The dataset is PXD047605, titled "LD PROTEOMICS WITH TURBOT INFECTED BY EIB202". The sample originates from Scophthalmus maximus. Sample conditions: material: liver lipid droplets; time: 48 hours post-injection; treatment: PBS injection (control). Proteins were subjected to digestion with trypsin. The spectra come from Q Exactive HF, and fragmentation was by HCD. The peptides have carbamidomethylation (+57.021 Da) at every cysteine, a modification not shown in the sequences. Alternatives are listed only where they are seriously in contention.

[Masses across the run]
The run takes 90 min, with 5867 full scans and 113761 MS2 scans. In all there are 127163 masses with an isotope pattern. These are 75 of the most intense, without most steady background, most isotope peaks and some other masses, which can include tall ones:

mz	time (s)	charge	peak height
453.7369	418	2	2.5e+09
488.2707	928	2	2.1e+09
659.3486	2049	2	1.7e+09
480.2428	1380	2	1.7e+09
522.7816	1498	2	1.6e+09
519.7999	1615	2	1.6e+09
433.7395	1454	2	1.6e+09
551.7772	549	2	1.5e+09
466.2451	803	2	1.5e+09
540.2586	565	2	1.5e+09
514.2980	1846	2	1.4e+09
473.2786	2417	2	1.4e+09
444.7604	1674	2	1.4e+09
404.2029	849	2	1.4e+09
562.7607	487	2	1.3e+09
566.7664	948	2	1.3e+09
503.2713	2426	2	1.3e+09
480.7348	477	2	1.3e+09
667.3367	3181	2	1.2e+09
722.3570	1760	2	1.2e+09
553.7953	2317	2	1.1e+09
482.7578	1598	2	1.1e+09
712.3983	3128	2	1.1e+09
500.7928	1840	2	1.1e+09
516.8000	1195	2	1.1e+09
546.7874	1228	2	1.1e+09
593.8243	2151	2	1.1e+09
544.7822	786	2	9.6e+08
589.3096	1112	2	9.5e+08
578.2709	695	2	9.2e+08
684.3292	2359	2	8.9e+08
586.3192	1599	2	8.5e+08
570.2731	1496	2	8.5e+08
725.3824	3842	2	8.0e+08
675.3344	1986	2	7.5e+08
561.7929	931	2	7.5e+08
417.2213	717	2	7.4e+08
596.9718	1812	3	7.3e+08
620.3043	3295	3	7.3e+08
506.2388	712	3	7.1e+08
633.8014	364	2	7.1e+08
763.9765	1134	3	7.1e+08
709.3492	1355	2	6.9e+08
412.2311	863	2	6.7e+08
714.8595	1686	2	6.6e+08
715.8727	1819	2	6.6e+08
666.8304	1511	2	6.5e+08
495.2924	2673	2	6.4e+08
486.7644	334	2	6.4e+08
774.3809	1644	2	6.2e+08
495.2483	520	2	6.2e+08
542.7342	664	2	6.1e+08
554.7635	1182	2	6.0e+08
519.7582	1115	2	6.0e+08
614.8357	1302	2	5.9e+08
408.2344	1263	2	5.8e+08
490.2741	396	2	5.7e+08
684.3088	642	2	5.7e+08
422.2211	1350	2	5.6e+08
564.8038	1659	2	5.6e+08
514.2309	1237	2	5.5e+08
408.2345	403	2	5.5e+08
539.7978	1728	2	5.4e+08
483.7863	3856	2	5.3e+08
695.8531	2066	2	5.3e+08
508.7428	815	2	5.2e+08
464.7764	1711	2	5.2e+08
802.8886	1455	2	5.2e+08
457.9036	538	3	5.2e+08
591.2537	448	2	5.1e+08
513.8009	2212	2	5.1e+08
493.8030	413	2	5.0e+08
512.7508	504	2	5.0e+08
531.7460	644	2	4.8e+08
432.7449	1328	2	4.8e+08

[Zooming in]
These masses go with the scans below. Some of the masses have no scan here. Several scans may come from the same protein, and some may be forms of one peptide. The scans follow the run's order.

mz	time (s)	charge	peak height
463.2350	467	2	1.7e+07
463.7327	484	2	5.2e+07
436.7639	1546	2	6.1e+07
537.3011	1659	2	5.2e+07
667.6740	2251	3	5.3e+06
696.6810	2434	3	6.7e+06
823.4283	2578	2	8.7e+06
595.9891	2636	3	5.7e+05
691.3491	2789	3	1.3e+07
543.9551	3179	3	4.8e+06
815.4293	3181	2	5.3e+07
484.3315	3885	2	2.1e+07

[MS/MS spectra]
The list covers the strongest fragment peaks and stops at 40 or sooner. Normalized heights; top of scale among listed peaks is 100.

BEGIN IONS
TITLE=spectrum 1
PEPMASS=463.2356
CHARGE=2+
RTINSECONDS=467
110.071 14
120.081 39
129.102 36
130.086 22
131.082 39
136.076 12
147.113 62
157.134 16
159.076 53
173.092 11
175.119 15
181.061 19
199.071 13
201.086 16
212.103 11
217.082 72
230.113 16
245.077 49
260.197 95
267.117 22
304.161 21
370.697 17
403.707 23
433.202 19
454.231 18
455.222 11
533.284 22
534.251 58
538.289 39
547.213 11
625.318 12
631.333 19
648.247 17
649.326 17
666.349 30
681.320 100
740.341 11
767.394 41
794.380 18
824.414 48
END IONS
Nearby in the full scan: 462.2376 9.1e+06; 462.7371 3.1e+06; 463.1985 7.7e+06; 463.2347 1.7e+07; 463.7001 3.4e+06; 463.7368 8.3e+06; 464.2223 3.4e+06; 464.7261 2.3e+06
Shortlist:
#1 TGTQYDIK	high, 99%
Assignments: y1-H2O = 129.102; y1-NH3 = 130.086; a2 = 131.082; Y immonium = 136.076; y1 = 147.113; b2 = 159.076; int(TQ-H2O) = 212.103; int(TQ) = 230.113; y2 = 260.197; y7-H2O 2+ = 403.707; precursor-H2O 2+ = 454.231; y4 = 538.289; y5-NH3 = 649.326; y5 = 666.349; y6 = 767.394; y7 = 824.414

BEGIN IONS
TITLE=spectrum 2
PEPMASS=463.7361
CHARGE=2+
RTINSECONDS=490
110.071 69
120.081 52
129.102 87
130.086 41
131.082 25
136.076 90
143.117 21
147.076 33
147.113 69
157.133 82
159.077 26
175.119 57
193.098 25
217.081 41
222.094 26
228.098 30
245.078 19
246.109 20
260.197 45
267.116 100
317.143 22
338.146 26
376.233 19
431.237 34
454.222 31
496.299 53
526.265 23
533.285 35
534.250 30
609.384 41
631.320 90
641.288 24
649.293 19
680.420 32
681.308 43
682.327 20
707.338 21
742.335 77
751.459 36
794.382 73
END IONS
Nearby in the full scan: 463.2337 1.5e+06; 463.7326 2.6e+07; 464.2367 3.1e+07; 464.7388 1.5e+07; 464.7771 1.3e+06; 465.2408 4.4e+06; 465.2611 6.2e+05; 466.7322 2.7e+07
Shortlist:
#1 TGTQYDIK as its M+1 isotope	low, 50%
Assignments: y1-H2O = 129.102; y1-NH3 = 130.086; a2 = 131.082; Y immonium = 136.076; y1 = 147.113; b2 = 159.077; y2 = 260.197; precursor-H2O 2+ = 454.222

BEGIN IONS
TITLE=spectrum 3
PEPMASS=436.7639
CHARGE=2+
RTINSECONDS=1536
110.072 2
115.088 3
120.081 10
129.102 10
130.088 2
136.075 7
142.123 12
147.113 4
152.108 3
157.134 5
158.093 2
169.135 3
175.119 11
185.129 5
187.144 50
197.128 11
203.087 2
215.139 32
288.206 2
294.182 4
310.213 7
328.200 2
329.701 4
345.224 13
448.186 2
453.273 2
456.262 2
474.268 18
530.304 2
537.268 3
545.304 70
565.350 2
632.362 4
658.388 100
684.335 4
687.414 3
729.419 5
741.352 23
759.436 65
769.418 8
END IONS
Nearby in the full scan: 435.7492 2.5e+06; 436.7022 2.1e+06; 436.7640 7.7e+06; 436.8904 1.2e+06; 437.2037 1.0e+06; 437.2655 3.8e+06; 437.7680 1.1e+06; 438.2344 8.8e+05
Shortlist:
#1 ITIAEGLR	high, 99%
Assignments: int(IA-CO) = 157.134; y1-NH3 = 158.093; y1 = 175.119; int(IA) = 185.129; a2 = 187.144; b2-H2O = 197.128; b2 = 215.139; y2 = 288.206; b3-H2O = 310.213; y3-NH3 = 328.200; y6 2+ = 329.701; y3 = 345.224; y4 = 474.268; y5 = 545.304; y6 = 658.388; y7 = 759.436

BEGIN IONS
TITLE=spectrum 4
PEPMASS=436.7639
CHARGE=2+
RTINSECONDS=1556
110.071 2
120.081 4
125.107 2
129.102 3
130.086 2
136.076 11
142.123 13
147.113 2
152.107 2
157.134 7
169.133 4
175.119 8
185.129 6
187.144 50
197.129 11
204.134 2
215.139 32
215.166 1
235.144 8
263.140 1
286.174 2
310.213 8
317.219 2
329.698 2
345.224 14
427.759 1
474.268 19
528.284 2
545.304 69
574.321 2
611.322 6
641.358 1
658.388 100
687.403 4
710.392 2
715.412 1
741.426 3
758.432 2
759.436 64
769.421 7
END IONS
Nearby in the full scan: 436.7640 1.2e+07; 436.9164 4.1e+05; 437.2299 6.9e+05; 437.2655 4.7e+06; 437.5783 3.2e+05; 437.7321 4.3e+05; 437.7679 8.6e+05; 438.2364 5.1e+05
Same precursor as scan 3 and at about the same time. Shared peaks include that scan's b2, y1, y3, y4, y5, y6, y6 2+ and y7.
Shortlist:
#1 ITIAEGLR	fairly high, 95%
Assignments: int(IA-CO) = 157.134; y1 = 175.119; int(IA) = 185.129; a2 = 187.144; b2-H2O = 197.129; b2 = 215.139; int(TIA) = 286.174; b3-H2O = 310.213; y6 2+ = 329.698; y3 = 345.224; precursor-H2O 2+ = 427.759; y4 = 474.268; y5 = 545.304; y6-NH3 = 641.358; y6 = 658.388; y7-H2O = 741.426; y7 = 759.436

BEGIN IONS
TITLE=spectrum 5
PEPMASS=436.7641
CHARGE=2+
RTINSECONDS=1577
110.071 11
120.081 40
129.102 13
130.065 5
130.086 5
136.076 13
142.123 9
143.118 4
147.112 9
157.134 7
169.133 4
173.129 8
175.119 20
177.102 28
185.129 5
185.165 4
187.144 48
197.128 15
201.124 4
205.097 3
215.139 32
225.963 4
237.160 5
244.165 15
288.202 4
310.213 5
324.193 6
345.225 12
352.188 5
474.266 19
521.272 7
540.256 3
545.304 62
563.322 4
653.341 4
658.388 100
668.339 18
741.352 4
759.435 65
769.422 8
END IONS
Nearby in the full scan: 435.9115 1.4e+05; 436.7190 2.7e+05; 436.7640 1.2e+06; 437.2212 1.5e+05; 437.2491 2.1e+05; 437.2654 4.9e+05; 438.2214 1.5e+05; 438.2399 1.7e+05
Same precursor as scan 3. The peaks in common include scan 3's b2, y1, y2, y3, y4, y5, y6 and y7.
Shortlist:
#1 ITIAEGLR	high, 99%
Assignments: int(IA-CO) = 157.134; y1 = 175.119; int(IA) = 185.129; a2 = 187.144; b2-H2O = 197.128; b2 = 215.139; y2 = 288.202; b3-H2O = 310.213; y3 = 345.225; y4 = 474.266; y5 = 545.304; y6 = 658.388; y7 = 759.435

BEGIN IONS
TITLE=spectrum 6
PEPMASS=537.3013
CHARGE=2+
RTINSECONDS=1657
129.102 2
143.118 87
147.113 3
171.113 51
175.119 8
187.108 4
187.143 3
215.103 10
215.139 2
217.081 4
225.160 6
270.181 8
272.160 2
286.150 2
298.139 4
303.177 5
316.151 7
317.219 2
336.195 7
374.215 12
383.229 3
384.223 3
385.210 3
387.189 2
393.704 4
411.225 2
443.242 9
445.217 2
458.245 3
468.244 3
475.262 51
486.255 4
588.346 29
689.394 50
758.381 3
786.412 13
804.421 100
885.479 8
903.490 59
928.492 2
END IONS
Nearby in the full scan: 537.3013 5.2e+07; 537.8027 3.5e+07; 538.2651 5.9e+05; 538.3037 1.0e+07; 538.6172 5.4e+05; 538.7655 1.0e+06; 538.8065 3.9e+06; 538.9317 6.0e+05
Shortlist:
#1 GIVDTITAQR	high, 99%
Assignments: a2 = 143.118; b2 = 171.113; y1 = 175.119; int(VD-CO) = 187.108; int(TI-CO) = 187.143; int(VD) = 215.103; int(TI) = 215.139; int(DT) = 217.081; b3 = 270.181; y2-NH3 = 286.150; int(VDT-H2O) = 298.139; y2 = 303.177; int(VDT) = 316.151; y6-H2O 2+ = 336.195; y3 = 374.215; b4 = 385.210; y7-H2O 2+ = 393.704; y8-H2O 2+ = 443.242; b5-H2O = 468.244; y4 = 475.262; b5 = 486.255; y5 = 588.346; y6 = 689.394; y7-H2O = 786.412; y7 = 804.421; y8-H2O = 885.479; y8 = 903.490

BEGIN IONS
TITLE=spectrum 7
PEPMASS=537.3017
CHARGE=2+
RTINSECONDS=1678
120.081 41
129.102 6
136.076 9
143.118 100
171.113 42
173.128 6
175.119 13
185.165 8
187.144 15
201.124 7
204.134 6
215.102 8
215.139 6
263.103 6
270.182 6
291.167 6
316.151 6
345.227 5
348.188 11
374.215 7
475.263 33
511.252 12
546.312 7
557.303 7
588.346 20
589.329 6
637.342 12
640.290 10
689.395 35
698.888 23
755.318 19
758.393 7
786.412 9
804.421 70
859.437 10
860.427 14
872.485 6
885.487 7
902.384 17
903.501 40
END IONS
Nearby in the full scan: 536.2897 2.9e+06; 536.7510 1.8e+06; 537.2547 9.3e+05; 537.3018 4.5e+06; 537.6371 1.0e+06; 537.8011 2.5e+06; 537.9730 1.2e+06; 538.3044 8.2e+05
Same precursor as scan 6 and at about the same time. Recurring here: scan 6's b2, b3, y1, y3, y4, y5, y6 and y7.
Shortlist:
#1 GIVDTITAQR	high, 99%
Assignments: a2 = 143.118; b2 = 171.113; y1 = 175.119; int(TI-CO) = 187.144; int(VD) = 215.102; int(TI) = 215.139; b3 = 270.182; int(VDT) = 316.151; y3 = 374.215; y4 = 475.263; y5 = 588.346; y6 = 689.395; y7-H2O = 786.412; y7 = 804.421; y8-H2O = 885.487

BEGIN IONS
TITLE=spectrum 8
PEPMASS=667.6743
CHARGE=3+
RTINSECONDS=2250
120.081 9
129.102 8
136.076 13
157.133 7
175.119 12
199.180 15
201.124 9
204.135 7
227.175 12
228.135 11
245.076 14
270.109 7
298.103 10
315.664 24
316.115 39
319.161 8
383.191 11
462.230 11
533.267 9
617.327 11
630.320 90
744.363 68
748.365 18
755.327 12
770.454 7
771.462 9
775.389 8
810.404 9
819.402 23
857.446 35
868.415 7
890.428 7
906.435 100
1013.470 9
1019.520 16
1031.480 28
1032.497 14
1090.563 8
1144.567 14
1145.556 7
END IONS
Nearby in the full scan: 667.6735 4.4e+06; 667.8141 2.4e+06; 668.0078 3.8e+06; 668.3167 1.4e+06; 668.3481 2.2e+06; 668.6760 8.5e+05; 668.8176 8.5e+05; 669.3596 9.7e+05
Shortlist:
#1 LLEAQTCTGGIINPATGER	fairly high, 90%
Assignments: y1 = 175.119; a2 = 199.180; b2 = 227.175; int(IN) = 228.135; y6 2+ = 315.664; y4 = 462.230; y5 = 533.267; y6 = 630.320; y7 = 744.363; y8 = 857.446; b10-H2O = 1013.470; b10 = 1031.480; b11 = 1144.567

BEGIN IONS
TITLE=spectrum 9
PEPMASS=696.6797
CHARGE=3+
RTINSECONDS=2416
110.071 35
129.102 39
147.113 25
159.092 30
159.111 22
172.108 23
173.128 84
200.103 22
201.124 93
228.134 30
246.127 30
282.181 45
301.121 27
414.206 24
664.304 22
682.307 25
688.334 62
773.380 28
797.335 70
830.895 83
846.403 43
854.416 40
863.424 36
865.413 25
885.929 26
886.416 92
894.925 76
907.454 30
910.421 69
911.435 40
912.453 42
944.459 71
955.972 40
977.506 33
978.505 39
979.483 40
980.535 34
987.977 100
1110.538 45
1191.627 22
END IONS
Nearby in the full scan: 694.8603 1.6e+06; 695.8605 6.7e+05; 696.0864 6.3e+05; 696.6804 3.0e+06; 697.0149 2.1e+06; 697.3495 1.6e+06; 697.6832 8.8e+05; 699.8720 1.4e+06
Shortlist:
#1 LSVQDAVHQSIIDESM[+15.9949]ATK	high, 99%
Assignments: H immonium = 110.071; y1-H2O = 129.102; y1 = 147.113; a2 = 173.128; b2 = 201.124; int(VQ) = 228.134; b3-H2O = 282.181; y6-H2O = 664.304; y6 = 682.307; y12 2+ = 688.334; y14 2+ = 773.380; y7 = 797.335; y15 2+ = 830.895; y16-NH3 2+ = 886.416; y16 2+ = 894.925; y8 = 910.421; y17 2+ = 944.459; y18-CH4SO 2+ = 955.972; b9 = 978.505; y18 2+ = 987.977; y10 = 1110.538

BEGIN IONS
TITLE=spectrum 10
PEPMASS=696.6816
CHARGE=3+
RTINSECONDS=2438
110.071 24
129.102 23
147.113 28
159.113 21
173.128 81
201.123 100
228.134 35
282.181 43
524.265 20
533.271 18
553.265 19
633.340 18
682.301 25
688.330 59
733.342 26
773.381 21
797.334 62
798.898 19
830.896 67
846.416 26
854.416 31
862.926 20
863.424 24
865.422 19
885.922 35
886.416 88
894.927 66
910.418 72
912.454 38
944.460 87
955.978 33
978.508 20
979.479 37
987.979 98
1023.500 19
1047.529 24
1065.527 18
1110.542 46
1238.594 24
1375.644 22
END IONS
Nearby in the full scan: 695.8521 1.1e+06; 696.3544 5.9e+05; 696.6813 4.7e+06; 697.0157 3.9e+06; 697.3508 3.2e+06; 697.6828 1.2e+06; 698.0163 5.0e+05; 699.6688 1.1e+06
The same precursor as scan 9 and at about the same time. The peaks in common include scan 9's y8, y10, y12 2+, y14 2+, y15 2+, y16 2+, y17 2+ and y18 2+.
Shortlist:
#1 LSVQDAVHQSIIDESM[+15.9949]ATK	high, 99%
Assignments: H immonium = 110.071; y1-H2O = 129.102; y1 = 147.113; a2 = 173.128; b2 = 201.123; int(VQ) = 228.134; b3-H2O = 282.181; b10-H2O 2+ = 524.265; b10 2+ = 533.271; y5 = 553.265; y6 = 682.301; y12 2+ = 688.330; y14 2+ = 773.381; y7 = 797.334; y15-CH4SO 2+ = 798.898; y15 2+ = 830.896; y8-CH4SO = 846.416; y16-CH4SO 2+ = 862.926; y16-CH4SO 2+ isotope = 863.424; y16-H2O 2+ = 885.922; y16-NH3 2+ = 886.416; y16 2+ = 894.927; y8 = 910.418; y17-CH4SO 2+ = 912.454; y17 2+ = 944.460; y18-CH4SO 2+ = 955.978; b9 = 978.508; y18 2+ = 987.979; y9 = 1023.500; b10-H2O = 1047.529; b10 = 1065.527; y10 = 1110.542; y11 = 1238.594; y12 = 1375.644

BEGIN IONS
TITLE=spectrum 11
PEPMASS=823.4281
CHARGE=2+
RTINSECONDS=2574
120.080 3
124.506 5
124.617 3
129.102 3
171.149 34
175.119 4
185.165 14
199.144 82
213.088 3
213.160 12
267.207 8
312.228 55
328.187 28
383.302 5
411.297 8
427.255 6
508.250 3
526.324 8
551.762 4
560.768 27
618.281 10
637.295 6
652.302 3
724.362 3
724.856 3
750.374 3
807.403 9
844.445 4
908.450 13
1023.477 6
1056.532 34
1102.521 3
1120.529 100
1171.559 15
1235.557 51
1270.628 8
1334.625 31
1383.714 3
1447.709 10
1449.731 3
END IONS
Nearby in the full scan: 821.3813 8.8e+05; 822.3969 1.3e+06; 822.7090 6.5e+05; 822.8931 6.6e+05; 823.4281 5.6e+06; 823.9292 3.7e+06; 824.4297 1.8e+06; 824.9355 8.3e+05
Shortlist:
#1 VVIVDPDTGLEM[+15.9949]SVR	high, 99%
Assignments: a2 = 171.149; y1 = 175.119; int(VI-CO) = 185.165; b2 = 199.144; int(DP) = 213.088; int(VI) = 213.160; b3 = 312.228; int(IVD) = 328.187; a4 = 383.302; b4 = 411.297; int(VIVD) = 427.255; y4 = 508.250; b5 = 526.324; y10-H2O 2+ = 551.762; y10 2+ = 560.768; y11 2+ = 618.281; y5 = 637.295; y13 2+ = 724.362; y6 = 750.374; y7 = 807.403; y8 = 908.450; y9 = 1023.477; y10-CH4SO = 1056.532; y10-H2O = 1102.521; y10 = 1120.529; y11-CH4SO = 1171.559; y11 = 1235.557; y12-CH4SO = 1270.628; y12 = 1334.625; y13-CH4SO = 1383.714; y13 = 1447.709

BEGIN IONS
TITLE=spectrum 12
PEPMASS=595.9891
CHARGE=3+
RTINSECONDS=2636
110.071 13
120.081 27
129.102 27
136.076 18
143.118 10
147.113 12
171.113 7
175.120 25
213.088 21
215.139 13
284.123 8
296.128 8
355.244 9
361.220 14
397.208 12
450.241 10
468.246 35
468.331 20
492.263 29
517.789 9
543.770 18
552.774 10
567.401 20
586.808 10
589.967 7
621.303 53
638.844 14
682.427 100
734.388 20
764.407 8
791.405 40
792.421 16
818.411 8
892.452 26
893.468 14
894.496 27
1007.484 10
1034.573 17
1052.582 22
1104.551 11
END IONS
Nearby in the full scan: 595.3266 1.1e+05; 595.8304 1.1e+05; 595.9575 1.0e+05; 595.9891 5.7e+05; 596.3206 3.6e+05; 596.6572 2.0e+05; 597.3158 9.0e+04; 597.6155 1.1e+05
Shortlist:
#1 RVVIVDPDTGLEMSVR	high, 99%
Assignments: b2-NH3 2+ = 120.081; int(GL-CO) = 143.118; int(GL) = 171.113; y1 = 175.120; int(DP) = 213.088; b3 = 355.244; y3 = 361.220; b4 = 468.331; y4 = 492.263; b10-H2O 2+ = 517.789; y10-H2O 2+ = 543.770; y10 2+ = 552.774; b5 = 567.401; y5 = 621.303; b12-H2O 2+ = 638.844; b6 = 682.427; y6 = 734.388; y7 = 791.405; y8 = 892.452; b8 = 894.496; y9 = 1007.484; b10-H2O = 1034.573; b10 = 1052.582; y10 = 1104.551

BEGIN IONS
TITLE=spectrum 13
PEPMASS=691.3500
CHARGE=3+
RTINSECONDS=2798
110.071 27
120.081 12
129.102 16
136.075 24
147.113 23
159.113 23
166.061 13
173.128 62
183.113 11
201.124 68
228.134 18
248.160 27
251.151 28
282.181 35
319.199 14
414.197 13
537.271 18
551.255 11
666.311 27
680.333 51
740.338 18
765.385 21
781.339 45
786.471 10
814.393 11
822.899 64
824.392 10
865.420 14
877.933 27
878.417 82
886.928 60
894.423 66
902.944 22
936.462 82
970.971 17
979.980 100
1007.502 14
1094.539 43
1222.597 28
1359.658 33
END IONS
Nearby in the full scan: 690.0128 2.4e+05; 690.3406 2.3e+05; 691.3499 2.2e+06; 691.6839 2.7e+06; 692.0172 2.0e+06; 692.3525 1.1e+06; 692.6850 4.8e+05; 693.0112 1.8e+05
Compared with scan 9, this peptide measures about 15.99 Da lighter. Recurring here: that scan's b2 and y1. Moved by the same mass, divided by the ion's charge: scan 9's y6 to 666.311, y7 to 781.339, y8 to 894.423, y10 to 1094.539, y12 2+ to 680.333.
Shortlist:
#1 LSVQDAVHQSIIDESMATK	high, 99%
Assignments: H immonium = 110.071; y1-H2O = 129.102; y1 = 147.113; a2 = 173.128; b2-H2O = 183.113; b2 = 201.124; int(VQ) = 228.134; y2 = 248.160; b3-H2O = 282.181; y3 = 319.199; int(VQDA) = 414.197; y5 = 537.271; y6 = 666.311; y12 2+ = 680.333; y14 2+ = 765.385; y7 = 781.339; y15-NH3 2+ = 814.393; y15 2+ = 822.899; y16-NH3 2+ = 878.417; y16 2+ = 886.928; y8 = 894.423; y17 2+ = 936.462; y18-H2O 2+ = 970.971; y18 2+ = 979.980; y9 = 1007.502; y10 = 1094.539; y11 = 1222.597; y12 = 1359.658

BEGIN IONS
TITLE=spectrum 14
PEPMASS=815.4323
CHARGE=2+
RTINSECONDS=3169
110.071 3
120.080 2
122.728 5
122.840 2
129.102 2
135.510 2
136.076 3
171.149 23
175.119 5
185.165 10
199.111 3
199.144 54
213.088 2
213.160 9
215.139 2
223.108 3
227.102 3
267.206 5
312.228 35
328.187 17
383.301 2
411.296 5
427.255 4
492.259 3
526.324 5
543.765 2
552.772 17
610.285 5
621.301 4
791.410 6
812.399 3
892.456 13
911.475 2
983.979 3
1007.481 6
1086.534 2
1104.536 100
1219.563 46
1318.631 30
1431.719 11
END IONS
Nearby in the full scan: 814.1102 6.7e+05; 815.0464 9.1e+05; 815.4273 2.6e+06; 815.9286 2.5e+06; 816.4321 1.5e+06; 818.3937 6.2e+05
Compared with scan 11, the neutral mass is about 15.99 Da lighter. Shared peaks include scan 11's b2, b3, b4, b5 and y1. Moved by the same mass: scan 11's y4 to 492.259, y5 to 621.301, y7 to 791.410, y8 to 892.456, y9 to 1007.481.
Shortlist:
#1 VVIVDPDTGLEMSVR	high, 99%
Assignments: a2 = 171.149; y1 = 175.119; int(VI-CO) = 185.165; b2 = 199.144; int(DP) = 213.088; int(VI) = 213.160; b3 = 312.228; int(IVD) = 328.187; a4 = 383.301; b4 = 411.296; int(VIVD) = 427.255; y4 = 492.259; b5 = 526.324; y10-H2O 2+ = 543.765; y10 2+ = 552.772; y11 2+ = 610.285; y5 = 621.301; y7 = 791.410; y8 = 892.456; y9 = 1007.481; y10-H2O = 1086.534; y10 = 1104.536; y11 = 1219.563; y12 = 1318.631; y13 = 1431.719

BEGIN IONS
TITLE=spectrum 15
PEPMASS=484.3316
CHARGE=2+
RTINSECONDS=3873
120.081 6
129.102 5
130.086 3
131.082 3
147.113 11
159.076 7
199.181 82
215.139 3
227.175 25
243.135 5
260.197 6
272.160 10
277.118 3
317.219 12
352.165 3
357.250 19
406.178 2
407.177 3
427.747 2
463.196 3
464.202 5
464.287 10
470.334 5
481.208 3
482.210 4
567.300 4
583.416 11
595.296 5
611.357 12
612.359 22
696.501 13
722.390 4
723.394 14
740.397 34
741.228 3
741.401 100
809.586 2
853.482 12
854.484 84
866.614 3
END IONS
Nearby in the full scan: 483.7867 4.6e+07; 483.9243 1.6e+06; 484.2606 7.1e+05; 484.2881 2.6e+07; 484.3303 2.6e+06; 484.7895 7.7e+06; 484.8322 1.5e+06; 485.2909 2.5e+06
Shortlist:
#1 TGLILLPLK	high, 99%
Assignments: y1-H2O = 129.102; y1-NH3 = 130.086; a2 = 131.082; y1 = 147.113; b2 = 159.076; y2 = 260.197; b3 = 272.160; y3 = 357.250; y4 = 470.334; y5 = 583.416; y6 = 696.501; y7 = 809.586; y8 = 866.614
Likely interfering peptide: ILEFFGLK (2+, m/z 483.79): b2 = 227.175; y3 = 317.219; y4 = 464.287; y5 = 611.357; y6 = 740.397; y7 = 853.482

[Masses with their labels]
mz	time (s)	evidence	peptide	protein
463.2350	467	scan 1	TGTQYDIK	Putative desmoplakin (A0A2U9BJ22)
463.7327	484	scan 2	TGTQYDIK as its M+1 isotope (uncertain)	Putative desmoplakin (A0A2U9BJ22), if the peptide is right
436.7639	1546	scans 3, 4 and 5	ITIAEGLR	Putative desmoplakin (A0A2U9BJ22)
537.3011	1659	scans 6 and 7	GIVDTITAQR	Putative desmoplakin (A0A2U9BJ22)
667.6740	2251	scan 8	LLEAQTCTGGIINPATGER	Putative desmoplakin (A0A2U9BJ22)
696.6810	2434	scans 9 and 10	LSVQDAVHQSIIDESM[+15.9949]ATK	Putative desmoplakin (A0A2U9BJ22)
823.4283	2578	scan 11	VVIVDPDTGLEM[+15.9949]SVR	Putative desmoplakin (A0A2U9BJ22)
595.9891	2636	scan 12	RVVIVDPDTGLEMSVR	Putative desmoplakin (A0A2U9BJ22)
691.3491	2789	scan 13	LSVQDAVHQSIIDESMATK	Putative desmoplakin (A0A2U9BJ22)
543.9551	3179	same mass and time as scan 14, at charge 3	VVIVDPDTGLEMSVR	Putative desmoplakin (A0A2U9BJ22)
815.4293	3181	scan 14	VVIVDPDTGLEMSVR	Putative desmoplakin (A0A2U9BJ22)
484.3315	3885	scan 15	TGLILLPLK	Putative desmoplakin (A0A2U9BJ22)

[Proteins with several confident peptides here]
- Scans 1, 3, 4, 5, 6, 7, 8, 9, 10, 11, 12, 13, 14 and 15: 8 peptides of Putative desmoplakin (SMAX5B_006357, A0A2U9BJ22). These scans cover residues 2238-2246, 2266-2281, 2325-2332, 2432-2439 and 2441-2488 of its 2662 residues. Scan 2 may belong here too.